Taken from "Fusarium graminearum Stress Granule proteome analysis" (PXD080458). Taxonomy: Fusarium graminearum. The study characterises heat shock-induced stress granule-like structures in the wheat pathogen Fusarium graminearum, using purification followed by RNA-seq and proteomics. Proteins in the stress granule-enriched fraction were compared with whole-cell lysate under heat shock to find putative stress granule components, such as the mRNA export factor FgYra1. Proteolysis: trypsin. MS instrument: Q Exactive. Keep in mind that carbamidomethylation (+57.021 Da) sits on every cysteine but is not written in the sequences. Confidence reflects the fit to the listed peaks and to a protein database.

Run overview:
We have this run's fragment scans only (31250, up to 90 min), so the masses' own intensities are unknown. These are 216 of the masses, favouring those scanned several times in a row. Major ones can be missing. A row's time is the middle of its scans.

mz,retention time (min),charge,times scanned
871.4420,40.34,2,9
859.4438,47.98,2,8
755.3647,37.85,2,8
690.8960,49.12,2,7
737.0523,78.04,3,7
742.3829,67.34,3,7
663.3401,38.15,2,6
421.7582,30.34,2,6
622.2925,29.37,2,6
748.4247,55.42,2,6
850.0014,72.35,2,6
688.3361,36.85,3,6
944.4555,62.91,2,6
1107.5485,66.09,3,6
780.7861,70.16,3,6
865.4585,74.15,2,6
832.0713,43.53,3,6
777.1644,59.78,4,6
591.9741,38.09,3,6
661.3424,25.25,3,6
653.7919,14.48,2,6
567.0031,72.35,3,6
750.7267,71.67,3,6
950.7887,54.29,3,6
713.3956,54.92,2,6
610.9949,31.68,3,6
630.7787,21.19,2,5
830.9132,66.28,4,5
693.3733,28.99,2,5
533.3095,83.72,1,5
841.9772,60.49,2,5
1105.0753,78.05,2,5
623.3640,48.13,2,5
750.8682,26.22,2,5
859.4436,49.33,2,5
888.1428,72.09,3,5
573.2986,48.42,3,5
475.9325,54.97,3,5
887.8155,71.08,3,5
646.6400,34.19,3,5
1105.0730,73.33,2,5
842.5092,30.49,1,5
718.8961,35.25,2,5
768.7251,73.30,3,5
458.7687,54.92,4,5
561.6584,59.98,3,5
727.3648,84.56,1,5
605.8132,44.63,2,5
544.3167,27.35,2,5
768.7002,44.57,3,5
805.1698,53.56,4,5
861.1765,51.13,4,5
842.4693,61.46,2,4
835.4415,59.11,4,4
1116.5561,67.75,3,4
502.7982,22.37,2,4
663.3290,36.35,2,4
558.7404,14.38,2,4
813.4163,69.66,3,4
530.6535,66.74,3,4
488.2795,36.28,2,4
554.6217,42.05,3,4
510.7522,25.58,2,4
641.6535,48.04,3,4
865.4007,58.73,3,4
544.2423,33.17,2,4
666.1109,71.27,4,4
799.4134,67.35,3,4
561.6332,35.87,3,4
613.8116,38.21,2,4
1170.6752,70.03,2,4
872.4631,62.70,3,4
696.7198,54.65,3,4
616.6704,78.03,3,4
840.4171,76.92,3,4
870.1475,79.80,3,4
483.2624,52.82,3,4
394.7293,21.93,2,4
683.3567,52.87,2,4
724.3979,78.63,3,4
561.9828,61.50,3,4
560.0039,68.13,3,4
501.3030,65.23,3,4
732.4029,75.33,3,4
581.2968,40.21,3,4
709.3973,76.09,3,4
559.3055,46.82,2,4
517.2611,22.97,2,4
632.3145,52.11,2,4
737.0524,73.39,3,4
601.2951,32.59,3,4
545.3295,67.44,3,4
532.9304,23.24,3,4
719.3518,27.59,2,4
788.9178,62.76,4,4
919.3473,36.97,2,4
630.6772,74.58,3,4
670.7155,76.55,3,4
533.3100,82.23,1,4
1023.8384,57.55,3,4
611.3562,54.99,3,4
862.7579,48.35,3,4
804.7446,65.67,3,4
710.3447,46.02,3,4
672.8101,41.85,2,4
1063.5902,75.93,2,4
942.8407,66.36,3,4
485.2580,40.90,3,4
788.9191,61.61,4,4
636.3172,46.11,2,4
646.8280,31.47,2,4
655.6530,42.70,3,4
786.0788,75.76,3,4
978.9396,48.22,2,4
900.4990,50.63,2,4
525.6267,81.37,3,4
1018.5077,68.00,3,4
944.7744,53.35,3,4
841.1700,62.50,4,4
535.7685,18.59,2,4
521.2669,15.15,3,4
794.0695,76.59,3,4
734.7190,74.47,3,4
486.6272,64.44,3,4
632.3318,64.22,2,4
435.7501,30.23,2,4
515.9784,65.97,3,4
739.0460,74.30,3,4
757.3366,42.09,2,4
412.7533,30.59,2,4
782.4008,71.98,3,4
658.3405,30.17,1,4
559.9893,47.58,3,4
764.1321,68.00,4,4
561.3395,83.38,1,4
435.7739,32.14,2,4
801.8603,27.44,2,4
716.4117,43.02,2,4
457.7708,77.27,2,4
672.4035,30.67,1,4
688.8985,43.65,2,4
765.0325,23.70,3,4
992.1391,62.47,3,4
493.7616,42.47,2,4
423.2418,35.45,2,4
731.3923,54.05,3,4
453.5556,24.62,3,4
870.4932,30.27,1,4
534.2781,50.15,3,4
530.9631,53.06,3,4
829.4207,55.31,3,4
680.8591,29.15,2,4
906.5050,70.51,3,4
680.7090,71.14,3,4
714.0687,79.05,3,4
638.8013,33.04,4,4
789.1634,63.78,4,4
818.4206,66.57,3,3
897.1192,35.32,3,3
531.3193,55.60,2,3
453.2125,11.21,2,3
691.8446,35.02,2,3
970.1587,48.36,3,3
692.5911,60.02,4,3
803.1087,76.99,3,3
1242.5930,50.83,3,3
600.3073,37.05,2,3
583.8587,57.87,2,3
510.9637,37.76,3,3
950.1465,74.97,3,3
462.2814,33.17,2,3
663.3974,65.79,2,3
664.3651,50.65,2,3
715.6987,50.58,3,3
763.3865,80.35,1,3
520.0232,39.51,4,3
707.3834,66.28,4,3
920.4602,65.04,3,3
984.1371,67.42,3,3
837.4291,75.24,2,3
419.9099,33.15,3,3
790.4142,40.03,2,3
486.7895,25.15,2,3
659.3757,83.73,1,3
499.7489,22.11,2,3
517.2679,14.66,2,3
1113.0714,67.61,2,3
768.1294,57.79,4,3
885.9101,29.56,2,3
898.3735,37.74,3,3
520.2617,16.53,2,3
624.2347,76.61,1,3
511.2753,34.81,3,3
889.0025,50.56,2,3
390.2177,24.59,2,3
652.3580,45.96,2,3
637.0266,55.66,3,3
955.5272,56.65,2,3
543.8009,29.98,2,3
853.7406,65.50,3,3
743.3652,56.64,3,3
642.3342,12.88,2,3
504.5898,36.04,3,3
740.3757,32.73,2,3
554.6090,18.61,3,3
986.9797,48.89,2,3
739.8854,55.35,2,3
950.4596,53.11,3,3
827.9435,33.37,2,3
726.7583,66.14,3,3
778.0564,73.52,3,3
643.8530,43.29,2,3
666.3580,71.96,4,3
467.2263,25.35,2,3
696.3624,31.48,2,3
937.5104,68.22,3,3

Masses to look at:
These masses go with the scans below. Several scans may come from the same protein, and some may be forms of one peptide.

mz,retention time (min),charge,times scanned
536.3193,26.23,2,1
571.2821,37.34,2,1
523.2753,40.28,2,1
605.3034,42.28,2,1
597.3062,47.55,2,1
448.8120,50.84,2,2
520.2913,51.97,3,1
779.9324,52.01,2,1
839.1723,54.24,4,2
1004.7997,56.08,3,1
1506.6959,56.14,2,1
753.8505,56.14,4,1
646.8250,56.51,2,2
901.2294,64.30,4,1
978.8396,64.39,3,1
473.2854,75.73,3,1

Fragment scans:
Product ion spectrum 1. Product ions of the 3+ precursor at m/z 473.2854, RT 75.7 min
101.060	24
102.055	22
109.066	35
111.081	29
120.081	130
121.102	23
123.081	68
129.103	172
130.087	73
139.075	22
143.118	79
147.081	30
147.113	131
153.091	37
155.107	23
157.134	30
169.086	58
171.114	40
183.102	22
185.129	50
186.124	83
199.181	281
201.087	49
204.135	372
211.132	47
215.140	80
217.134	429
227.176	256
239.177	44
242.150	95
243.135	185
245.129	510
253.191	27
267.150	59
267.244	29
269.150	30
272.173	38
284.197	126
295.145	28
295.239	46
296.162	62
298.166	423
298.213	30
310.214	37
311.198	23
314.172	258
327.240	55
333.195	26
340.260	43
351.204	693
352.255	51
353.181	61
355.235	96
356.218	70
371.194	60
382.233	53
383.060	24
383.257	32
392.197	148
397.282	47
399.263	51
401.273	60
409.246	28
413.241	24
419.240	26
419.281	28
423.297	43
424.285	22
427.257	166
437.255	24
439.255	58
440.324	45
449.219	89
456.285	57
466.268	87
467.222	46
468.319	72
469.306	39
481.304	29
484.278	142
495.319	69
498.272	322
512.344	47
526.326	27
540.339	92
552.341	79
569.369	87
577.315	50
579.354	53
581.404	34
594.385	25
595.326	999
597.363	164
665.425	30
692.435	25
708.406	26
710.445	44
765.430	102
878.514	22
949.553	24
Hits:
#1 LLLEALGLPFFGK (very high, 99%)
Source protein: Ribosomal protein L5 C-terminal domain-containing protein (FUG_LOCUS421445, A0A2H3HU00, Gibberella zeae)
Peak identities:
| m/z | ion |
|---|---|
| 102.055 | immonium E |
| 120.081 | immonium F |
| 129.103 | y1-H2O |
| 130.087 | y1-NH3 |
| 143.118 | internal LG-CO |
| 147.113 | y1 |
| 157.134 | internal AL-CO |
| 171.114 | internal LG |
| 185.129 | internal AL |
| 186.124 | y2-H2O |
| 199.181 | a2 |
| 201.087 | internal EA |
| 204.135 | y2 |
| 215.140 | internal LE-CO |
| 217.134 | internal PF-CO |
| 227.176 | b2 |
| 242.150 | internal ALG |
| 243.135 | internal LE |
| 245.129 | internal PF |
| 267.150 | internal FF-CO |
| 284.197 | internal LGL |
| 295.145 | internal FF |
| 296.162 | internal LEA-H2O |
| 298.166 | y5^2+ |
| 314.172 | internal LEA |
| 333.195 | y3-H2O |
| 340.260 | b3 |
| 351.204 | y3 |
| 355.235 | internal ALGL |
| 356.218 | internal LLE |
| 371.194 | internal EALG |
| 392.197 | internal PFF |
| 427.257 | internal LLEA |
| 449.219 | internal PFFG |
| 469.306 | b4 |
| 498.272 | y4 |
| 512.344 | a5 |
| 540.339 | b5 |
| 595.326 | y5 |
| 692.435 | b7-H2O |
| 708.406 | y6 |
| 710.445 | b7 |
| 765.430 | y7 |
| 878.514 | y8 |
| 949.553 | y9 |

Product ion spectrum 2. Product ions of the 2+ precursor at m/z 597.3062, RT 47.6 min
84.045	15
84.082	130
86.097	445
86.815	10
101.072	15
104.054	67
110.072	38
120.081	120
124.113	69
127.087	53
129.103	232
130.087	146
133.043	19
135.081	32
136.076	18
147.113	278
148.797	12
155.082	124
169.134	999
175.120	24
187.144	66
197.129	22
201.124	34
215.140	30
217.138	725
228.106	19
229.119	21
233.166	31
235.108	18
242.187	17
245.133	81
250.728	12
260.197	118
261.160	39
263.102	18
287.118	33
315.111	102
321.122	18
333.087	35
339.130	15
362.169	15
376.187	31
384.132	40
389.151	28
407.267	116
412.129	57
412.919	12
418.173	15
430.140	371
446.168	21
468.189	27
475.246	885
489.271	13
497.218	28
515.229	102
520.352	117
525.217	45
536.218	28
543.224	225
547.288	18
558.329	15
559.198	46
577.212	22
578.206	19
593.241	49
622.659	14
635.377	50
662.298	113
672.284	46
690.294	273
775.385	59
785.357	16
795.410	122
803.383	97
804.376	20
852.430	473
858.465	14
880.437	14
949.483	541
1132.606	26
Hits:
#1 LMPGCDIFIK (very high, 99%)
Source protein: Ribosomal protein L5 C-terminal domain-containing protein (FUG_LOCUS421445, A0A2H3HU00, Gibberella zeae)
Peak identities:
| m/z | ion |
|---|---|
| 84.082 | immonium K-NH3 |
| 86.097 | immonium L/I |
| 104.054 | immonium M |
| 120.081 | immonium F |
| 127.087 | internal PG-CO |
| 129.103 | y1-H2O |
| 130.087 | y1-NH3 |
| 133.043 | immonium C(cam) |
| 147.113 | y1 |
| 155.082 | internal PG |
| 201.124 | internal DI-CO |
| 217.138 | a2 |
| 229.119 | internal DI |
| 233.166 | internal IF-CO |
| 242.187 | y2-H2O |
| 245.133 | b2 |
| 260.197 | y2 |
| 261.160 | internal IF |
| 315.111 | internal PGC |
| 333.087 | internal GCD |
| 376.187 | internal DIF |
| 389.151 | internal CDI |
| 407.267 | y3 |
| 430.140 | internal PGCD |
| 446.168 | internal GCDI |
| 475.246 | y8^2+ |
| 489.271 | internal DIFI |
| 520.352 | y4 |
| 536.218 | internal CDIF |
| 543.224 | internal PGCDI |
| 635.377 | y5 |
| 690.294 | internal PGCDIF |
| 795.410 | y6 |
| 852.430 | y7 |
| 949.483 | y8 |

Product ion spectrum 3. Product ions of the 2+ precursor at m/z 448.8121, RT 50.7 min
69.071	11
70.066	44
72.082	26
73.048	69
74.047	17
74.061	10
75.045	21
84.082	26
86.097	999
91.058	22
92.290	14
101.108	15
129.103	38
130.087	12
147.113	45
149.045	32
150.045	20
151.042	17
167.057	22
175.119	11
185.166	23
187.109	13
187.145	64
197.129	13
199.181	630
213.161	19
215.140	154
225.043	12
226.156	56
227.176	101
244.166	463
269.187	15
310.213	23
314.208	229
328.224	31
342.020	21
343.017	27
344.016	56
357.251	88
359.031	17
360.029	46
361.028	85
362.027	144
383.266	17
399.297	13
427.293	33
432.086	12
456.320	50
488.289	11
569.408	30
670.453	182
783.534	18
Hits:
#1 LITLVLPK (very high, 99%)
Source protein: Ribosomal protein L5 C-terminal domain-containing protein (FUG_LOCUS421445, A0A2H3HU00, Gibberella zeae)
Peak identities:
| m/z | ion |
|---|---|
| 70.066 | immonium P |
| 72.082 | immonium V |
| 74.061 | immonium T |
| 84.082 | immonium K-NH3 |
| 86.097 | immonium L/I |
| 101.108 | immonium K |
| 129.103 | y1-H2O |
| 130.087 | y1-NH3 |
| 147.113 | y1 |
| 185.166 | internal LV-CO |
| 187.145 | internal IT-CO |
| 197.129 | internal IT-H2O |
| 199.181 | a2 |
| 213.161 | internal LV |
| 215.140 | internal IT |
| 226.156 | y2-H2O |
| 227.176 | b2 |
| 244.166 | y2 |
| 310.213 | b3-H2O |
| 314.208 | internal TLV |
| 328.224 | b3 |
| 357.251 | y3 |
| 383.266 | y7-H2O^2+ |
| 427.293 | internal ITLV |
| 456.320 | y4 |
| 569.408 | y5 |
| 670.453 | y6 |
| 783.534 | y7 |

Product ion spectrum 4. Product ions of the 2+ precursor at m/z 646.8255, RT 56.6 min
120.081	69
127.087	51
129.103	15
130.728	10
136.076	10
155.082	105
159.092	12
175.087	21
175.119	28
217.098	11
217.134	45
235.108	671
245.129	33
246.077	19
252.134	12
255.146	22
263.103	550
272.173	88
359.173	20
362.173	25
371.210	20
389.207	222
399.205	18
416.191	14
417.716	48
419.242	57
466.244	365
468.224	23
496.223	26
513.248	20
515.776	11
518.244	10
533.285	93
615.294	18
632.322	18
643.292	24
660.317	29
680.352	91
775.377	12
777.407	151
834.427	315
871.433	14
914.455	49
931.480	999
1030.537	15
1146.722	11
Hits:
#1 DFVPGPFNFPR (very high, 99%)
Source protein: Ribosomal protein L5 C-terminal domain-containing protein (FUG_LOCUS421445, A0A2H3HU00, Gibberella zeae)
Peak identities:
| m/z | ion |
|---|---|
| 120.081 | immonium F |
| 127.087 | internal PG-CO |
| 155.082 | internal PG |
| 175.119 | y1 |
| 217.134 | internal PF-CO |
| 235.108 | a2 |
| 245.129 | internal PF |
| 252.134 | internal PGP |
| 255.146 | y2-NH3 |
| 263.103 | b2 |
| 272.173 | y2 |
| 359.173 | internal PFN |
| 362.173 | b3 |
| 389.207 | y6^2+ |
| 399.205 | internal PGPF |
| 416.191 | internal GPFN |
| 417.716 | y7^2+ |
| 419.242 | y3 |
| 466.244 | y8^2+ |
| 513.248 | internal PGPFN |
| 515.776 | y9^2+ |
| 533.285 | y4 |
| 660.317 | internal PGPFNF |
| 680.352 | y5 |
| 777.407 | y6 |
| 834.427 | y7 |
| 914.455 | y8-NH3 |
| 931.480 | y8 |

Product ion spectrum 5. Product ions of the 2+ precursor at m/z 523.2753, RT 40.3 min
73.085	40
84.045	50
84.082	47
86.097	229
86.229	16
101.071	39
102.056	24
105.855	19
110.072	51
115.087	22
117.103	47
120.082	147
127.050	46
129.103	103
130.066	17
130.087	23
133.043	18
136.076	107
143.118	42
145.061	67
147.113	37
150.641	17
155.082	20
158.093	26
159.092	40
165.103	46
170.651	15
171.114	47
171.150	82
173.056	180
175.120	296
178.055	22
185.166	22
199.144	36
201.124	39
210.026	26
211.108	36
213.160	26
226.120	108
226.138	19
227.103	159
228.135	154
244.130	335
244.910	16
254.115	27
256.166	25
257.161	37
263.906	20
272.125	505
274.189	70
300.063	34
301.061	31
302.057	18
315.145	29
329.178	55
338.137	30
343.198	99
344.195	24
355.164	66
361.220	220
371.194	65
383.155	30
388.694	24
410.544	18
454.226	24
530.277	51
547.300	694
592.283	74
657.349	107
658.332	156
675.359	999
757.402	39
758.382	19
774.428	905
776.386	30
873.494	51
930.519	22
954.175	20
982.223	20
Hits:
#1 N[Deamidated]GVVQWSVR (very high, 99%)
Source protein: Ribosomal protein L5 C-terminal domain-containing protein (FUG_LOCUS421445, A0A2H3HU00, Gibberella zeae)
Peak identities:
| m/z | ion |
|---|---|
| 84.045 | immonium Q-NH3 |
| 101.071 | immonium Q |
| 145.061 | a2 |
| 158.093 | y1-NH3 |
| 159.092 | immonium W |
| 171.150 | internal VV-CO |
| 173.056 | b2 |
| 175.120 | y1 |
| 199.144 | internal VV |
| 228.135 | internal VQ |
| 244.130 | a3 |
| 254.115 | b3-H2O |
| 256.166 | internal GVV |
| 257.161 | y2-NH3 |
| 272.125 | b3 |
| 274.189 | y2 |
| 315.145 | internal QW |
| 329.178 | y5-H2O^2+ |
| 343.198 | a4 |
| 344.195 | y3-NH3 |
| 361.220 | y3 |
| 371.194 | b4 |
| 530.277 | y4-NH3 |
| 547.300 | y4 |
| 657.349 | y5-H2O |
| 658.332 | y5-NH3 |
| 675.359 | y5 |
| 757.402 | y6-NH3 |
| 774.428 | y6 |
| 873.494 | y7 |
| 930.519 | y8 |

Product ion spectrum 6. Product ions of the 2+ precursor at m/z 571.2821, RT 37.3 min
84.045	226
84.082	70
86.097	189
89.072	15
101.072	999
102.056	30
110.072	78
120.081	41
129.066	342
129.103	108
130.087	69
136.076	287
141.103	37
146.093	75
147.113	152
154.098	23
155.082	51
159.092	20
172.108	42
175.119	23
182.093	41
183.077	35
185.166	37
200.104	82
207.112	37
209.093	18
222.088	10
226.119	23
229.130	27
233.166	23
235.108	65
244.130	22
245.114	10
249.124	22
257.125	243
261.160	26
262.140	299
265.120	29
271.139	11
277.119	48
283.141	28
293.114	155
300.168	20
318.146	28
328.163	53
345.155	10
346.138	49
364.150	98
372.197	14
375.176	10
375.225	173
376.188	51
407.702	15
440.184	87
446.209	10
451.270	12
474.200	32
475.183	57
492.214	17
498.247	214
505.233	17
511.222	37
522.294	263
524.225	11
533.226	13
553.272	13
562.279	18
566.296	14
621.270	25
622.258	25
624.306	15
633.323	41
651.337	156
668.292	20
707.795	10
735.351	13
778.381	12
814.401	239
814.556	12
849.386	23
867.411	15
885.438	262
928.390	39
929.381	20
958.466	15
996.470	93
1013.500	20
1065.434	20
Hits:
#1 GAQAYEFLDK (very high, 99%)
Source protein: Ribosomal protein L5 C-terminal domain-containing protein (FUG_LOCUS421445, A0A2H3HU00, Gibberella zeae)
Peak identities:
| m/z | ion |
|---|---|
| 84.045 | immonium E-H2O |
| 84.082 | immonium K-NH3 |
| 86.097 | immonium L/I |
| 101.072 | a2 |
| 102.056 | immonium E |
| 120.081 | immonium F |
| 129.066 | b2 |
| 129.103 | y1-H2O |
| 130.087 | y1-NH3 |
| 136.076 | immonium Y |
| 147.113 | y1 |
| 172.108 | internal AQ-CO |
| 200.104 | internal AQ |
| 207.112 | internal AY-CO |
| 229.130 | a3 |
| 233.166 | internal FL-CO |
| 235.108 | internal AY |
| 244.130 | y2-H2O |
| 245.114 | y2-NH3 |
| 249.124 | internal EF-CO |
| 257.125 | b3 |
| 261.160 | internal FL |
| 262.140 | y2 |
| 265.120 | internal YE-CO |
| 271.139 | internal AQA |
| 277.119 | internal EF |
| 293.114 | internal YE |
| 300.168 | a4 |
| 328.163 | b4 |
| 346.138 | internal AYE-H2O |
| 364.150 | internal AYE |
| 375.225 | y3 |
| 376.188 | internal FLD |
| 407.702 | y6^2+ |
| 440.184 | internal YEF |
| 474.200 | b5-NH3 |
| 492.214 | internal QAYE |
| 498.247 | y8-H2O^2+ |
| 505.233 | internal EFLD |
| 511.222 | internal AYEF |
| 522.294 | y4 |
| 562.279 | prec-H2O^2+ |
| 633.323 | y5-H2O |
| 651.337 | y5 |
| 814.401 | y6 |
| 885.438 | y7 |
| 996.470 | y8-NH3 |
| 1013.500 | y8 |

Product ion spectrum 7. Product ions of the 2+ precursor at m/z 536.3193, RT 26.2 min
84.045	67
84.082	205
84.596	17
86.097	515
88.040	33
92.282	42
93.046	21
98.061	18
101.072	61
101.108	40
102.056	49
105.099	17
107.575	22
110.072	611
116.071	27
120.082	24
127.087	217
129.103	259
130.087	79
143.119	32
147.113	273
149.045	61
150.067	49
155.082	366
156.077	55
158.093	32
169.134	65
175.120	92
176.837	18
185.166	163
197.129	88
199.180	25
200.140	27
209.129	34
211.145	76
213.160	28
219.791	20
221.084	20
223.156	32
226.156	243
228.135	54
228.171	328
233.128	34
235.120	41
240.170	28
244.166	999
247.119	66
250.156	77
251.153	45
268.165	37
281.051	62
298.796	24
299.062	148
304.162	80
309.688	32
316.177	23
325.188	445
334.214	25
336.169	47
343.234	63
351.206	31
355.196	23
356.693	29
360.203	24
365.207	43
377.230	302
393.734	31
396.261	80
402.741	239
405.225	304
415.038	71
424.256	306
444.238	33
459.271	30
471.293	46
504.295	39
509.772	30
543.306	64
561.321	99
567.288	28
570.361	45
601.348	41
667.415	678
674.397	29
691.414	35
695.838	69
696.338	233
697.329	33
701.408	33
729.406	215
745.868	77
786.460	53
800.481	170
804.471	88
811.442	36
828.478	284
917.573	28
Hits:
#1 GPLHPVQVPK (very high, 99%)
Source protein: Ribosomal protein L5 C-terminal domain-containing protein (FUG_LOCUS421445, A0A2H3HU00, Gibberella zeae)
Peak identities:
| m/z | ion |
|---|---|
| 84.045 | immonium Q-NH3 |
| 84.082 | immonium K-NH3 |
| 86.097 | immonium L/I |
| 101.072 | immonium Q |
| 101.108 | immonium K |
| 110.072 | immonium H |
| 127.087 | a2 |
| 129.103 | y1-H2O |
| 130.087 | y1-NH3 |
| 147.113 | y1 |
| 155.082 | b2 |
| 169.134 | internal PV-CO |
| 197.129 | internal PV |
| 200.140 | internal VQ-CO |
| 211.145 | internal PL |
| 223.156 | internal LH-CO |
| 226.156 | y2-H2O |
| 228.135 | internal VQ |
| 235.120 | internal HP |
| 240.170 | a3 |
| 244.166 | y2 |
| 250.156 | b3-H2O |
| 251.153 | internal LH |
| 268.165 | b3 |
| 325.188 | internal PVQ |
| 334.214 | y6^2+ |
| 343.234 | y3 |
| 356.693 | b7-NH3^2+ |
| 365.207 | b7^2+ |
| 377.230 | a4 |
| 402.741 | y7^2+ |
| 405.225 | b4 |
| 424.256 | internal PVQV |
| 471.293 | y4 |
| 570.361 | y5 |
| 601.348 | b6 |
| 667.415 | y6 |
| 701.408 | a7 |
| 729.406 | b7 |
| 800.481 | a8 |
| 804.471 | y7 |
| 811.442 | b8-NH3 |
| 828.478 | b8 |

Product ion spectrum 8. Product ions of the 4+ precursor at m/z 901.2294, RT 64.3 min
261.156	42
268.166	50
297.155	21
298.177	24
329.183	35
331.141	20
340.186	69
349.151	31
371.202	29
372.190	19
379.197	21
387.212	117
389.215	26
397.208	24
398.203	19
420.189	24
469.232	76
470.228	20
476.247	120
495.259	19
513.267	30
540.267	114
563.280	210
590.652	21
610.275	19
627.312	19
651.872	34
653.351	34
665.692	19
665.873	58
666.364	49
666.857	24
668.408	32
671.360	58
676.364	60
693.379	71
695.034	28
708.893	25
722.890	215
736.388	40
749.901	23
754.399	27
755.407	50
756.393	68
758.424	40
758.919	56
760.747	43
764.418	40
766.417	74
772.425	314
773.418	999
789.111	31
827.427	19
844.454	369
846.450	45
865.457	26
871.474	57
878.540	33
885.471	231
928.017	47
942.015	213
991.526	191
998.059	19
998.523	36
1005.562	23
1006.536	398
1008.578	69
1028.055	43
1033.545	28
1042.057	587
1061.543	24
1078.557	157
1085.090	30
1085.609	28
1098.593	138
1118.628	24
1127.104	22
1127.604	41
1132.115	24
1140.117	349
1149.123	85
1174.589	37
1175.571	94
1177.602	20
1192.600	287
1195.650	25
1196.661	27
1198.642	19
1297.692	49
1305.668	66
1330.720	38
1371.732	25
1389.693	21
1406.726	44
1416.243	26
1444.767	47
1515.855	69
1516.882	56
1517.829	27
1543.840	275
Hits:
#1 LGLVERPIEWHNVPEIEAITINSFAPLSSQNK (very high, 99%)
Source protein: Ribosomal protein L5 C-terminal domain-containing protein (FUG_LOCUS421445, A0A2H3HU00, Gibberella zeae)
Peak identities:
| m/z | ion |
|---|---|
| 261.156 | y2 |
| 298.177 | internal PLS |
| 331.141 | internal NSF-H2O |
| 340.186 | internal PIE |
| 349.151 | internal NSF |
| 371.202 | y3-H2O |
| 372.190 | y3-NH3 |
| 387.212 | y7^2+ |
| 389.215 | y3 |
| 420.189 | internal NSFA |
| 469.232 | internal PEIE |
| 476.247 | y4 |
| 513.267 | internal PLSSQ |
| 540.267 | internal PEIEA |
| 563.280 | y5 |
| 590.652 | b15^3+ |
| 627.312 | internal PLSSQN |
| 653.351 | y12^2+ |
| 665.873 | b11^2+ |
| 668.408 | b6 |
| 671.360 | b17^3+ |
| 676.364 | y6 |
| 695.034 | b18^3+ |
| 722.890 | b12^2+ |
| 755.407 | y7-H2O |
| 756.393 | y7-NH3 |
| 766.417 | b20^3+ |
| 772.425 | b13^2+ |
| 773.418 | y7 |
| 827.427 | y8-NH3 |
| 844.454 | y8 |
| 878.540 | b8 |
| 885.471 | b15^2+ |
| 942.015 | b16^2+ |
| 991.526 | y9 |
| 1006.536 | b17^2+ |
| 1033.545 | b18-NH3^2+ |
| 1042.057 | b18^2+ |
| 1078.557 | y10 |
| 1098.593 | b19^2+ |
| 1140.117 | b20-H2O^2+ |
| 1149.123 | b20^2+ |
| 1174.589 | y11-H2O |
| 1175.571 | y11-NH3 |
| 1192.600 | y11 |
| 1196.661 | b21-H2O^2+ |
| 1297.692 | b23-NH3^2+ |
| 1330.720 | b11 |
| 1389.693 | y13-NH3 |
| 1406.726 | y13 |
| 1444.767 | b12 |
| 1515.855 | a13 |
| 1543.840 | b13 |
Likely interfering peptide: NITGVETCPVTALNLLQLAPGGHLGR/3 at m/z 901.15, with b3 329.183, y7 693.379, y8 764.418, y10 1005.562

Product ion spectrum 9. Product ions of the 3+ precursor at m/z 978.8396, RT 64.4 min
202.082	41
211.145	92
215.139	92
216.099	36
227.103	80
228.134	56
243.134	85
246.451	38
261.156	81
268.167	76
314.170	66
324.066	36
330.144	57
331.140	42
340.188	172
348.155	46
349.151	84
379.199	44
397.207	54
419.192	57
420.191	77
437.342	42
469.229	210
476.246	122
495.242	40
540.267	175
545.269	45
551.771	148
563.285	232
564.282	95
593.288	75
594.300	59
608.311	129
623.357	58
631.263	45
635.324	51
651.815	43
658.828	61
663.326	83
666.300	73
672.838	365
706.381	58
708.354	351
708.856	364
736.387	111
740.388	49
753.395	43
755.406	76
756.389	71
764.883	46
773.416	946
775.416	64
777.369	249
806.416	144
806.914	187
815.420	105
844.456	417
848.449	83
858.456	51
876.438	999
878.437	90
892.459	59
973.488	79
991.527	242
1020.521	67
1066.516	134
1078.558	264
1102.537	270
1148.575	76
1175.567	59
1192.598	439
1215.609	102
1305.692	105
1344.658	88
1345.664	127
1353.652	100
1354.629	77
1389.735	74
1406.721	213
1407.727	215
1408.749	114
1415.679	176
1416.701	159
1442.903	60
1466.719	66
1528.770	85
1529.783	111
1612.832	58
Compared with scan 8, this peptide measures about 667.39 Da lighter. The peaks in common include that scan's y4, y5, y7, y8, y9, y10, y11 and y13. Shifted by that mass, divided by the ion's charge: scan 8's b8 to 211.145 (b2 here), b11 to 663.326 (b5 here), b12 to 777.369 (b6 here), b13 to 876.438 (b7 here), b15^2+ to 551.771 (b9^2+ here).
Hits:
#1 PIEWHNVPEIEAITINSFAPLSSQNK (very high, 99%)
Source protein: Ribosomal protein L5 C-terminal domain-containing protein (FUG_LOCUS421445, A0A2H3HU00, Gibberella zeae)
Peak identities:
| m/z | ion |
|---|---|
| 202.082 | internal NS |
| 211.145 | b2 |
| 215.139 | internal IT |
| 216.099 | internal SQ |
| 227.103 | internal PE |
| 228.134 | internal IN |
| 243.134 | internal IE |
| 261.156 | y2 |
| 314.170 | internal IEA |
| 330.144 | internal SQN |
| 331.140 | internal NSF-H2O |
| 340.188 | b3 |
| 349.151 | internal NSF |
| 420.191 | internal NSFA |
| 469.229 | internal PEIE |
| 476.246 | y4 |
| 540.267 | internal PEIEA |
| 545.269 | y5-H2O |
| 551.771 | b9^2+ |
| 563.285 | y5 |
| 608.311 | b10^2+ |
| 663.326 | b5 |
| 672.838 | b11^2+ |
| 708.354 | b12^2+ |
| 708.856 | b12^2+ isotope |
| 755.406 | y7-H2O |
| 756.389 | y7-NH3 |
| 764.883 | b13^2+ |
| 773.416 | y7 |
| 777.369 | b6 |
| 806.416 | b14-H2O^2+ |
| 806.914 | b14-NH3^2+ |
| 815.420 | b14^2+ |
| 844.456 | y8 |
| 848.449 | a7 |
| 876.438 | b7 |
| 973.488 | b8 |
| 991.527 | y9 |
| 1078.558 | y10 |
| 1102.537 | b9 |
| 1175.567 | y11-NH3 |
| 1192.598 | y11 |
| 1215.609 | b10 |
| 1305.692 | y12 |
| 1344.658 | b11 |
| 1345.664 | b11 isotope |
| 1406.721 | y13 |
| 1407.727 | y13 isotope |
| 1415.679 | b12 |
| 1528.770 | b13 |
| 1529.783 | b13 isotope |

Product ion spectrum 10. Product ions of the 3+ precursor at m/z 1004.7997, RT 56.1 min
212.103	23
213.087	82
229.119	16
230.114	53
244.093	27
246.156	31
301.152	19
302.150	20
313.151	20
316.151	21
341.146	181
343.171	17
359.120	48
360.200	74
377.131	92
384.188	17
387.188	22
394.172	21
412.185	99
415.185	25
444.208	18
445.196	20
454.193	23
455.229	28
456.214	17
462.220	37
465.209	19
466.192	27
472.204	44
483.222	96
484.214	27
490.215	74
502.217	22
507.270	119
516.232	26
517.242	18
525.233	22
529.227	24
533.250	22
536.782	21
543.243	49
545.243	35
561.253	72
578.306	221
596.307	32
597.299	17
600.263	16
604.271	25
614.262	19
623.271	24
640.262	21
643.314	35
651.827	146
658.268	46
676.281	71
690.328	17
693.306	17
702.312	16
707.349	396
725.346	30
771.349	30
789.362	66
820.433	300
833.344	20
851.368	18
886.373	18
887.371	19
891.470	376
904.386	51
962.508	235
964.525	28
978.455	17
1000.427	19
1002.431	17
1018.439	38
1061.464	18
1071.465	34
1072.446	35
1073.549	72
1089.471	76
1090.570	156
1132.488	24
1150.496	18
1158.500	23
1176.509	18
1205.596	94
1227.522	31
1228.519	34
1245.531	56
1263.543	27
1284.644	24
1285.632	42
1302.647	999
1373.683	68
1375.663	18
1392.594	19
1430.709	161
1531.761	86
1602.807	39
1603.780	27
Hits:
#1 SSSDLADLDNASSFATGAPDQAAIEAFNAR (very high, 99%)
Source protein: Ribosomal protein L5 C-terminal domain-containing protein (FUG_LOCUS421445, A0A2H3HU00, Gibberella zeae)
Peak identities:
| m/z | ion |
|---|---|
| 212.103 | internal ATG-H2O |
| 213.087 | internal PD |
| 229.119 | internal DL |
| 230.114 | internal ATG |
| 244.093 | b3-H2O |
| 246.156 | y2 |
| 301.152 | internal ATGA |
| 316.151 | internal SDL |
| 341.146 | internal PDQ |
| 343.171 | y3-NH3 |
| 359.120 | b4-H2O |
| 360.200 | y3 |
| 377.131 | b4 |
| 387.188 | internal SDLA |
| 412.185 | internal APDQ |
| 415.185 | internal DLAD |
| 462.220 | a5 |
| 472.204 | b5-H2O |
| 483.222 | internal PDQAA |
| 490.215 | b5 |
| 507.270 | y4 |
| 536.782 | y10-H2O^2+ |
| 543.243 | b6-H2O |
| 561.253 | b6 |
| 578.306 | y5 |
| 596.307 | internal PDQAAI |
| 643.314 | y12-NH3^2+ |
| 651.827 | y12^2+ |
| 658.268 | b7-H2O |
| 676.281 | b7 |
| 690.328 | y6-NH3 |
| 707.349 | y6 |
| 771.349 | b8-H2O |
| 789.362 | b8 |
| 820.433 | y7 |
| 886.373 | b9-H2O |
| 887.371 | b9-H2O isotope |
| 891.470 | y8 |
| 904.386 | b9 |
| 962.508 | y9 |
| 1000.427 | b10-H2O |
| 1018.439 | b10 |
| 1071.465 | b11-H2O |
| 1072.446 | b11-NH3 |
| 1073.549 | y10-NH3 |
| 1089.471 | b11 |
| 1090.570 | y10 |
| 1158.500 | b12-H2O |
| 1176.509 | b12 |
| 1205.596 | y11 |
| 1245.531 | b13-H2O |
| 1263.543 | b13 |
| 1284.644 | y12-H2O |
| 1285.632 | y12-NH3 |
| 1302.647 | y12 |
| 1373.683 | y13 |
| 1392.594 | b14-H2O |
| 1430.709 | y14 |
| 1531.761 | y15 |

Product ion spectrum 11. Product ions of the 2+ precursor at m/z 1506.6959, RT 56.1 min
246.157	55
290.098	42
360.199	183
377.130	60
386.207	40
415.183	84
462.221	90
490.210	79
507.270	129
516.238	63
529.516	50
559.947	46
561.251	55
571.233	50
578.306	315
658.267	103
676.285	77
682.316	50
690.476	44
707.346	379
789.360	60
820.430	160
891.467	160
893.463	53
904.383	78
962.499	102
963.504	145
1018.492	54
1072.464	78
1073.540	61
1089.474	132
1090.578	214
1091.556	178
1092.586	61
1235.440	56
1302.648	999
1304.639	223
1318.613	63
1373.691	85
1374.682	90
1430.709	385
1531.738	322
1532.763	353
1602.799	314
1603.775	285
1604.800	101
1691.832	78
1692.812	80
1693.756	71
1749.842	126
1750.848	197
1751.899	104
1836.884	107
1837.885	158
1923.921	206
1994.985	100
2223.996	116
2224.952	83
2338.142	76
Same neutral mass as scan 10, in a different charge state and at about the same time. Shared peaks include scan 10's y7, y8, y9, y10, y12, y13, y14 and y15.
Hits:
#1 SSSDLADLDNASSFATGAPDQAAIEAFNAR (very high, 99%)
Source protein: Ribosomal protein L5 C-terminal domain-containing protein (FUG_LOCUS421445, A0A2H3HU00, Gibberella zeae)
Peak identities:
| m/z | ion |
|---|---|
| 246.157 | y2 |
| 290.098 | internal SSD |
| 360.199 | y3 |
| 377.130 | b4 |
| 415.183 | internal DLAD |
| 462.221 | a5 |
| 490.210 | b5 |
| 507.270 | y4 |
| 561.251 | b6 |
| 578.306 | y5 |
| 658.267 | b7-H2O |
| 676.285 | b7 |
| 707.346 | y6 |
| 789.360 | b8 |
| 820.430 | y7 |
| 891.467 | y8 |
| 904.383 | b9 |
| 962.499 | y9 |
| 1073.540 | y10-NH3 |
| 1089.474 | b11 |
| 1090.578 | y10 |
| 1302.648 | y12 |
| 1318.613 | y26^2+ |
| 1373.691 | y13 |
| 1430.709 | y14 |
| 1531.738 | y15 |
| 1602.799 | y16 |
| 1749.842 | y17 |
| 1750.848 | y17 isotope |
| 1836.884 | y18 |
| 1837.885 | y18 isotope |
| 1923.921 | y19 |
| 1994.985 | y20 |
| 2223.996 | y22 |

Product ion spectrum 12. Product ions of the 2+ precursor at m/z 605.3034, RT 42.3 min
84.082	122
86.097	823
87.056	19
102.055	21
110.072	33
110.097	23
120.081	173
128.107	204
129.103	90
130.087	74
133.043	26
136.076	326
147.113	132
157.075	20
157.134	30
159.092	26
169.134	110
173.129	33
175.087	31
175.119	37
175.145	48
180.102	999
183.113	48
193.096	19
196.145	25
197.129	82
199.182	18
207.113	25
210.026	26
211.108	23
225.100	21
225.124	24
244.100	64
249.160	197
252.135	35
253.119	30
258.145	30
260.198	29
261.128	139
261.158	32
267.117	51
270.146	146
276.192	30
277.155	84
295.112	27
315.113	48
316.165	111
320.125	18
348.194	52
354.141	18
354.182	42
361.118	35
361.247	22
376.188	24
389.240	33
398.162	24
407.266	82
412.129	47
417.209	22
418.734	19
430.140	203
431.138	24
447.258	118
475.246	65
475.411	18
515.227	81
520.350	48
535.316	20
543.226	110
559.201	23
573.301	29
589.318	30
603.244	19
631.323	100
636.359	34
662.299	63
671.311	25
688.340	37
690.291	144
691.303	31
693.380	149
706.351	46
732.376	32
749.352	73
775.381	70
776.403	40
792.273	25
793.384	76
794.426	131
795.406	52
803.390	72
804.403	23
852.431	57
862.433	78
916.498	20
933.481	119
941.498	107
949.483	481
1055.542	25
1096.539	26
Compared with scan 2, the neutral mass is about 15.99 Da heavier. Shared peaks include scan 2's y1, y2, y3, y4, y6, y7, y8 and y8^2+. Shifted by that mass: that scan's b2 to 261.128.
Hits:
#1 LM[Oxidation]PGCDIFIK (very high, 99%)
Source protein: Ribosomal protein L5 C-terminal domain-containing protein (FUG_LOCUS421445, A0A2H3HU00, Gibberella zeae)
Peak identities:
| m/z | ion |
|---|---|
| 84.082 | immonium K-NH3 |
| 86.097 | immonium L/I |
| 120.081 | immonium F |
| 129.103 | y1-H2O |
| 130.087 | y1-NH3 |
| 133.043 | immonium C(cam) |
| 147.113 | y1 |
| 197.129 | b2-CH4SO |
| 260.198 | y2 |
| 261.128 | b2 |
| 315.113 | internal PGC |
| 376.188 | internal DIF |
| 407.266 | y3 |
| 430.140 | internal PGCD |
| 475.246 | y8^2+ |
| 520.350 | y4 |
| 543.226 | internal PGCDI |
| 690.291 | internal PGCDIF |
| 795.406 | y6 |
| 852.431 | y7 |
| 949.483 | y8 |

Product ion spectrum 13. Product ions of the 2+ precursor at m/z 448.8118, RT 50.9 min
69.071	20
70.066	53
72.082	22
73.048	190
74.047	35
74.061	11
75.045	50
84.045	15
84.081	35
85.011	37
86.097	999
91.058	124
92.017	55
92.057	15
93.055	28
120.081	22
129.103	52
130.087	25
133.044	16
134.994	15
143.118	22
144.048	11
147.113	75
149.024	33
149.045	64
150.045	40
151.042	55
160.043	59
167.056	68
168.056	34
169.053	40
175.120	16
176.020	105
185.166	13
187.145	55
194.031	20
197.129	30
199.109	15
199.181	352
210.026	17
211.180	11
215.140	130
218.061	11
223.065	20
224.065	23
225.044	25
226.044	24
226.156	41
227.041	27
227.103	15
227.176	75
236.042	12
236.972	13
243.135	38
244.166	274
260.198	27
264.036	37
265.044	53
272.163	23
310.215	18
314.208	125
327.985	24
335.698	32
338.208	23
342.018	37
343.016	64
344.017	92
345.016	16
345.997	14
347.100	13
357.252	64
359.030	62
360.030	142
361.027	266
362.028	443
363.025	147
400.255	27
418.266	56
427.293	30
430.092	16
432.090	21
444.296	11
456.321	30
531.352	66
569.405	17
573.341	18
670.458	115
The same precursor as scan 3 and at about the same time. The peaks in common include scan 3's b2, y1, y2, y3, y4, y5 and y6.
Hits:
#1 LITLVLPK (very high, 99%)
Source protein: Ribosomal protein L5 C-terminal domain-containing protein (FUG_LOCUS421445, A0A2H3HU00, Gibberella zeae)
Peak identities:
| m/z | ion |
|---|---|
| 70.066 | immonium P |
| 72.082 | immonium V |
| 74.061 | immonium T |
| 84.081 | immonium K-NH3 |
| 86.097 | immonium L/I |
| 129.103 | y1-H2O |
| 130.087 | y1-NH3 |
| 147.113 | y1 |
| 199.181 | a2 |
| 226.156 | y2-H2O |
| 227.176 | b2 |
| 244.166 | y2 |
| 310.215 | b3-H2O |
| 314.208 | internal TLV |
| 357.252 | y3 |
| 427.293 | internal ITLV |
| 456.321 | y4 |
| 569.405 | y5 |
| 670.458 | y6 |

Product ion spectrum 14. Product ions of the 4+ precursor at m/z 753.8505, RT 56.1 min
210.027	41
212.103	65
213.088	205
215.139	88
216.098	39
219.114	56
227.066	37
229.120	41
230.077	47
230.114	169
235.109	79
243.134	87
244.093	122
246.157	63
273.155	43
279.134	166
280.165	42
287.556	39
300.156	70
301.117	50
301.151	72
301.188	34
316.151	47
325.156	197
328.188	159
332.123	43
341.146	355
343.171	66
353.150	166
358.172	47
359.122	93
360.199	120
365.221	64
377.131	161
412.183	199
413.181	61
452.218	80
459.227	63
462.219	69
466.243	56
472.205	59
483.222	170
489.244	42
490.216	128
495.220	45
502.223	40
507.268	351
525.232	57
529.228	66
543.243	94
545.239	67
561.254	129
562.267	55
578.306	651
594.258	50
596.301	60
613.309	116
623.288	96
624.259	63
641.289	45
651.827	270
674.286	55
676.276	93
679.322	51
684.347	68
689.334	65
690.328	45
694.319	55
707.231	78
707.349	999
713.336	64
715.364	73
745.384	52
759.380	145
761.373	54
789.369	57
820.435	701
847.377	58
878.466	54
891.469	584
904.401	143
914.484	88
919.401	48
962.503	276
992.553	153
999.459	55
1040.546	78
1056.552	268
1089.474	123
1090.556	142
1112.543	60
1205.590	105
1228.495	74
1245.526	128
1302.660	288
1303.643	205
The same neutral mass as scan 11, at another charge and at about the same time. Shared peaks include scan 11's y4, y5, y6, y7, y8, y9, y10 and y12.
Hits:
#1 SSSDLADLDNASSFATGAPDQAAIEAFNAR (very high, 99%)
Source protein: Ribosomal protein L5 C-terminal domain-containing protein (FUG_LOCUS421445, A0A2H3HU00, Gibberella zeae)
Peak identities:
| m/z | ion |
|---|---|
| 212.103 | internal ATG-H2O |
| 213.088 | internal PD |
| 215.139 | internal IE-CO |
| 219.114 | internal FA |
| 229.120 | internal DL |
| 230.077 | internal DN |
| 230.114 | internal ATG |
| 235.109 | internal SF |
| 243.134 | internal IE |
| 244.093 | b3-H2O |
| 246.157 | y2 |
| 300.156 | internal DLA |
| 301.117 | internal DNA |
| 301.151 | internal ATGA |
| 316.151 | internal SDL |
| 341.146 | internal PDQ |
| 343.171 | y3-NH3 |
| 359.122 | b4-H2O |
| 360.199 | y3 |
| 377.131 | b4 |
| 412.183 | internal APDQ |
| 462.219 | a5 |
| 472.205 | b5-H2O |
| 483.222 | internal PDQAA |
| 490.216 | b5 |
| 507.268 | y4 |
| 543.243 | b6-H2O |
| 561.254 | b6 |
| 578.306 | y5 |
| 651.827 | y12^2+ |
| 676.276 | b7 |
| 689.334 | y6-H2O |
| 690.328 | y6-NH3 |
| 707.349 | y6 |
| 761.373 | a8 |
| 789.369 | b8 |
| 820.435 | y7 |
| 891.469 | y8 |
| 904.401 | b9 |
| 962.503 | y9 |
| 1089.474 | b11 |
| 1090.556 | y10 |
| 1205.590 | y11 |
| 1245.526 | b13-H2O |
| 1302.660 | y12 |

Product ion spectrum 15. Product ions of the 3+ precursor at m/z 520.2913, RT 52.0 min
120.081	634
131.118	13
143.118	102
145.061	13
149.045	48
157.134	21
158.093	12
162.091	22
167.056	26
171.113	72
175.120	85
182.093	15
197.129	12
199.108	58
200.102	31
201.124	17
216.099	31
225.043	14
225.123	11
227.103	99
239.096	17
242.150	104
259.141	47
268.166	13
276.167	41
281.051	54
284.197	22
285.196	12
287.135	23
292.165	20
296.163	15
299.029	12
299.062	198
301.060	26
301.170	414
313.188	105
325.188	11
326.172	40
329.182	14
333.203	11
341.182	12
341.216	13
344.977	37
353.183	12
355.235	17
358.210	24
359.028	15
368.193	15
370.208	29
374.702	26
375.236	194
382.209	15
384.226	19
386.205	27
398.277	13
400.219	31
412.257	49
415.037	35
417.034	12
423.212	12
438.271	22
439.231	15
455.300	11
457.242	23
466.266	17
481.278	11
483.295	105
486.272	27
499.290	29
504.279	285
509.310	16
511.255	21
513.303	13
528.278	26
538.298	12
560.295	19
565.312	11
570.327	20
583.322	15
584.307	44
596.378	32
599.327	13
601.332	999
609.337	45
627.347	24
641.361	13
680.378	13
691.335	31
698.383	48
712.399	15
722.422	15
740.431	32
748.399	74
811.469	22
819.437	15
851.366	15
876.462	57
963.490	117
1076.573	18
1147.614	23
Hits:
#1 AVIQAISGAFPEVTR (very high, 99%)
Source protein: Ribosomal protein L5 C-terminal domain-containing protein (FUG_LOCUS421445, A0A2H3HU00, Gibberella zeae)
Peak identities:
| m/z | ion |
|---|---|
| 120.081 | immonium F |
| 143.118 | a2 |
| 145.061 | internal SG |
| 158.093 | y1-NH3 |
| 171.113 | b2 |
| 175.120 | y1 |
| 199.108 | internal PE-CO |
| 200.102 | internal QA |
| 201.124 | internal IS |
| 216.099 | internal SGA |
| 227.103 | internal PE |
| 242.150 | internal IQ |
| 259.141 | y2-NH3 |
| 276.167 | y2 |
| 284.197 | b3 |
| 292.165 | y5-H2O^2+ |
| 301.170 | y5^2+ |
| 313.188 | internal IQA |
| 326.172 | internal PEV |
| 329.182 | internal AISG |
| 341.216 | internal VIQ |
| 358.210 | y3-NH3 |
| 374.702 | y6^2+ |
| 375.236 | y3 |
| 400.219 | internal QAIS |
| 412.257 | b4 |
| 455.300 | a5 |
| 466.266 | b5-NH3 |
| 483.295 | b5 |
| 486.272 | y4-H2O |
| 504.279 | y4 |
| 583.322 | y5-H2O |
| 584.307 | y5-NH3 |
| 596.378 | b6 |
| 601.332 | y5 |
| 722.422 | b8-H2O |
| 740.431 | b8 |
| 748.399 | y6 |
| 811.469 | b9 |
| 819.437 | y7 |
| 876.462 | y8 |
| 963.490 | y9 |
| 1076.573 | y10 |
| 1147.614 | y11 |

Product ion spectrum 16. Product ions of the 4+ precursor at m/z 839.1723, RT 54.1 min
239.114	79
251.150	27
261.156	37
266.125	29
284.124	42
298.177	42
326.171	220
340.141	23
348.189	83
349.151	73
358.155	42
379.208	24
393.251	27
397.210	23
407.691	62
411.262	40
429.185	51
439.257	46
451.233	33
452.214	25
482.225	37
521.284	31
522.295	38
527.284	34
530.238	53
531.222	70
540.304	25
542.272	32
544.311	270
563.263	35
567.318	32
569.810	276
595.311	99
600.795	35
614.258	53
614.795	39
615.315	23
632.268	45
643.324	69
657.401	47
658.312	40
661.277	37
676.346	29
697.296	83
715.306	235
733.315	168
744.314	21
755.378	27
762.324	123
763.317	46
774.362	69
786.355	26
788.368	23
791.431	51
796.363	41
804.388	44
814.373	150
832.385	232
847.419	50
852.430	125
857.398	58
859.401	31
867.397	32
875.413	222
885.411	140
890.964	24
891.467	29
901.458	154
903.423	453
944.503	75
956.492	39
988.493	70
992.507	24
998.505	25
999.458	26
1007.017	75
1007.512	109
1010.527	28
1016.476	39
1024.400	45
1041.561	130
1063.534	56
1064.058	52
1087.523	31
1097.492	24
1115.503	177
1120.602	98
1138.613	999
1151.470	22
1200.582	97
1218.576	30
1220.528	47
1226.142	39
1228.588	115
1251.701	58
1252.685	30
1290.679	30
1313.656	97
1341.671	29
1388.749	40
Hits:
#1 HTYETTVAPDLITMTYQHIPPGTELPVSNK (very high, 99%)
Source protein: Ribosomal protein L5 C-terminal domain-containing protein (FUG_LOCUS421445, A0A2H3HU00, Gibberella zeae)
Peak identities:
| m/z | ion |
|---|---|
| 239.114 | b2 |
| 251.150 | internal HI |
| 261.156 | y2 |
| 266.125 | internal QH |
| 284.124 | internal APD |
| 326.171 | internal PDL |
| 348.189 | y3 |
| 358.155 | b6-H2O^2+ |
| 379.208 | internal QHI |
| 397.210 | internal APDL |
| 407.691 | b7-H2O^2+ |
| 439.257 | internal PDLI |
| 452.214 | b8^2+ |
| 482.225 | internal PPGTE |
| 521.284 | y10^2+ |
| 527.284 | y5-NH3 |
| 530.238 | internal TYQH |
| 531.222 | b4 |
| 540.304 | internal PDLIT |
| 542.272 | internal YQHI |
| 544.311 | y5 |
| 569.810 | y11^2+ |
| 595.311 | internal PPGTEL |
| 614.258 | b5-H2O |
| 614.795 | b11^2+ |
| 632.268 | b5 |
| 657.401 | y6 |
| 715.306 | b6-H2O |
| 733.315 | b6 |
| 804.388 | a7 |
| 814.373 | b7-H2O |
| 832.385 | b7 |
| 885.411 | b8-H2O |
| 890.964 | y16^2+ |
| 891.467 | y16^2+ isotope |
| 903.423 | b8 |
| 944.503 | y9 |
| 956.492 | y17^2+ |
| 998.505 | y18-NH3^2+ |
| 1007.017 | y18^2+ |
| 1007.512 | y18^2+ isotope |
| 1041.561 | y10 |
| 1097.492 | b10-H2O |
| 1115.503 | b10 |
| 1120.602 | y11-H2O |
| 1138.613 | y11 |
| 1226.142 | y22^2+ |
| 1228.588 | b11 |
| 1251.701 | y12 |
| 1341.671 | b12 |
| 1388.749 | y13 |

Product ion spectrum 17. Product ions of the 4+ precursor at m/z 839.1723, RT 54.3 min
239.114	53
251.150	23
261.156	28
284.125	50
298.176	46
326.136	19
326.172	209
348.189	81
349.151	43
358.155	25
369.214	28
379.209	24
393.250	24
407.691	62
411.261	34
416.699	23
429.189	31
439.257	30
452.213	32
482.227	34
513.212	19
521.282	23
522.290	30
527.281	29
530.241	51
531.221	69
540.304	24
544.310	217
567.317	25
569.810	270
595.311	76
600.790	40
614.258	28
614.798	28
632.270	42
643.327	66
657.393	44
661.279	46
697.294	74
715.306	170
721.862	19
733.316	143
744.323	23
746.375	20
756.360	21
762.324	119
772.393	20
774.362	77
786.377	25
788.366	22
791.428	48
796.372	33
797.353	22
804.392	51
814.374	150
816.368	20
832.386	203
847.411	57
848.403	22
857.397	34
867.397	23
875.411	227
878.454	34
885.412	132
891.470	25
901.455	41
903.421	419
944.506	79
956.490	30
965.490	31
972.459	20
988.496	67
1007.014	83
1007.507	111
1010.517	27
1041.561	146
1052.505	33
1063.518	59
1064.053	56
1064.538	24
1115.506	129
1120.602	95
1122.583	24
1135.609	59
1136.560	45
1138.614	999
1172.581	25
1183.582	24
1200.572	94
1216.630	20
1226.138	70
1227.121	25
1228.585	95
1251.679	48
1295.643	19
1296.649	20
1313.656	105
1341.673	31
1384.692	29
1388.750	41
The same precursor as scan 16 and at about the same time. Shared peaks include scan 16's y10, y10^2+, y11, y11^2+, y13, y17^2+, y18^2+ and y22^2+.
Hits:
#1 HTYETTVAPDLITMTYQHIPPGTELPVSNK (very high, 99%)
Source protein: Ribosomal protein L5 C-terminal domain-containing protein (FUG_LOCUS421445, A0A2H3HU00, Gibberella zeae)
Peak identities:
| m/z | ion |
|---|---|
| 239.114 | b2 |
| 251.150 | internal HI |
| 261.156 | y2 |
| 284.125 | internal APD |
| 326.172 | internal PDL |
| 348.189 | y3 |
| 358.155 | b6-H2O^2+ |
| 369.214 | internal TVAP |
| 379.209 | internal QHI |
| 407.691 | b7-H2O^2+ |
| 416.699 | b7^2+ |
| 429.189 | internal YQH |
| 439.257 | internal PDLI |
| 452.213 | b8^2+ |
| 482.227 | internal PPGTE |
| 513.212 | b4-H2O |
| 521.282 | y10^2+ |
| 527.281 | y5-NH3 |
| 530.241 | internal TYQH |
| 531.221 | b4 |
| 540.304 | internal PDLIT |
| 544.310 | y5 |
| 569.810 | y11^2+ |
| 595.311 | internal PPGTEL |
| 614.258 | b5-H2O |
| 614.798 | b11^2+ |
| 632.270 | b5 |
| 657.393 | y6 |
| 715.306 | b6-H2O |
| 721.862 | b13^2+ |
| 733.316 | b6 |
| 804.392 | a7 |
| 814.374 | b7-H2O |
| 832.386 | b7 |
| 885.412 | b8-H2O |
| 903.421 | b8 |
| 944.506 | y9 |
| 956.490 | y17^2+ |
| 1007.014 | y18^2+ |
| 1007.507 | y18^2+ isotope |
| 1041.561 | y10 |
| 1115.506 | b10 |
| 1120.602 | y11-H2O |
| 1138.614 | y11 |
| 1226.138 | y22^2+ |
| 1228.585 | b11 |
| 1341.673 | b12 |
| 1388.750 | y13 |

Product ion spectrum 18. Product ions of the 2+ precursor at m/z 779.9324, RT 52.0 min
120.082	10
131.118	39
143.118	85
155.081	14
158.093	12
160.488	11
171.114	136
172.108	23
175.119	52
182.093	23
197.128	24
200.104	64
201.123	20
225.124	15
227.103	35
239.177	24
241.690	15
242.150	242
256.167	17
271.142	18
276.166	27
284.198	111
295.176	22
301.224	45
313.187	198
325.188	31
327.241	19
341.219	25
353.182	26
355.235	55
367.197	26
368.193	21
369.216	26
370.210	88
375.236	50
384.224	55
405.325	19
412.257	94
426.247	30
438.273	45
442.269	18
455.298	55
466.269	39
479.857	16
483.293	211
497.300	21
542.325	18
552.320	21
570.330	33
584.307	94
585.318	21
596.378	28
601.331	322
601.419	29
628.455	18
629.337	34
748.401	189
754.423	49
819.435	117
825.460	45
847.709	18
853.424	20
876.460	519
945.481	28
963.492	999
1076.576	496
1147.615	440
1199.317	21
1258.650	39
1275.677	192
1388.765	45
Same neutral mass as scan 15, at another charge and at about the same time. The peaks in common include scan 15's y3, y5, y6, y7, y8, y9, y10 and y11.
Hits:
#1 AVIQAISGAFPEVTR (very high, 99%)
Source protein: Ribosomal protein L5 C-terminal domain-containing protein (FUG_LOCUS421445, A0A2H3HU00, Gibberella zeae)
Peak identities:
| m/z | ion |
|---|---|
| 120.082 | immonium F |
| 143.118 | a2 |
| 158.093 | y1-NH3 |
| 171.114 | b2 |
| 172.108 | internal QA-CO |
| 175.119 | y1 |
| 200.104 | internal QA |
| 201.123 | internal IS |
| 227.103 | internal PE |
| 242.150 | internal IQ |
| 276.166 | y2 |
| 284.198 | b3 |
| 313.187 | internal IQA |
| 341.219 | internal VIQ |
| 375.236 | y3 |
| 412.257 | b4 |
| 455.298 | a5 |
| 466.269 | b5-NH3 |
| 483.293 | b5 |
| 584.307 | y5-NH3 |
| 596.378 | b6 |
| 601.331 | y5 |
| 629.337 | y12-H2O^2+ |
| 748.401 | y6 |
| 819.435 | y7 |
| 876.460 | y8 |
| 945.481 | y9-H2O |
| 963.492 | y9 |
| 1076.576 | y10 |
| 1147.615 | y11 |
| 1258.650 | y12-NH3 |
| 1275.677 | y12 |
| 1388.765 | y13 |

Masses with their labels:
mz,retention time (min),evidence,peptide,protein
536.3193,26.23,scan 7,GPLHPVQVPK,Ribosomal protein L5 C-terminal domain-containing protein (A0A2H3HU00)
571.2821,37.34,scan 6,GAQAYEFLDK,Ribosomal protein L5 C-terminal domain-containing protein (A0A2H3HU00)
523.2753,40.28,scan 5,N[Deamidated]GVVQWSVR,Ribosomal protein L5 C-terminal domain-containing protein (A0A2H3HU00)
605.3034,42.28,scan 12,LM[Oxidation]PGCDIFIK,Ribosomal protein L5 C-terminal domain-containing protein (A0A2H3HU00)
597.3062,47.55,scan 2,LMPGCDIFIK,Ribosomal protein L5 C-terminal domain-containing protein (A0A2H3HU00)
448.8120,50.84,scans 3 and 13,LITLVLPK,Ribosomal protein L5 C-terminal domain-containing protein (A0A2H3HU00)
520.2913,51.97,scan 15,AVIQAISGAFPEVTR,Ribosomal protein L5 C-terminal domain-containing protein (A0A2H3HU00)
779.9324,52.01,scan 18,AVIQAISGAFPEVTR,Ribosomal protein L5 C-terminal domain-containing protein (A0A2H3HU00)
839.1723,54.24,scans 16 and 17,HTYETTVAPDLITMTYQHIPPGTELPVSNK,Ribosomal protein L5 C-terminal domain-containing protein (A0A2H3HU00)
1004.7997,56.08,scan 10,SSSDLADLDNASSFATGAPDQAAIEAFNAR,Ribosomal protein L5 C-terminal domain-containing protein (A0A2H3HU00)
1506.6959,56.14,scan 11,SSSDLADLDNASSFATGAPDQAAIEAFNAR,Ribosomal protein L5 C-terminal domain-containing protein (A0A2H3HU00)
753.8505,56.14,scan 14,SSSDLADLDNASSFATGAPDQAAIEAFNAR,Ribosomal protein L5 C-terminal domain-containing protein (A0A2H3HU00)
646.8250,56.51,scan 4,DFVPGPFNFPR,Ribosomal protein L5 C-terminal domain-containing protein (A0A2H3HU00)
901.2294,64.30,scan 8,LGLVERPIEWHNVPEIEAITINSFAPLSSQNK,Ribosomal protein L5 C-terminal domain-containing protein (A0A2H3HU00)
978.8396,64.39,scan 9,PIEWHNVPEIEAITINSFAPLSSQNK,Ribosomal protein L5 C-terminal domain-containing protein (A0A2H3HU00)
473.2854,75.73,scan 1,LLLEALGLPFFGK,Ribosomal protein L5 C-terminal domain-containing protein (A0A2H3HU00)

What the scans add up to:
- Scans 1, 2, 3, 4, 5, 6, 7, 8, 9, 10, 11, 12, 13, 14, 15, 16, 17 and 18: 12 peptides of Ribosomal protein L5 C-terminal domain-containing protein (FUG_LOCUS421445, A0A2H3HU00, Gibberella zeae). These scans cover residues 39-68, 93-102, 110-120, 123-152, 181-212, 220-234, 237-245, 258-275, 319-328 and 339-351 of its 354 residues.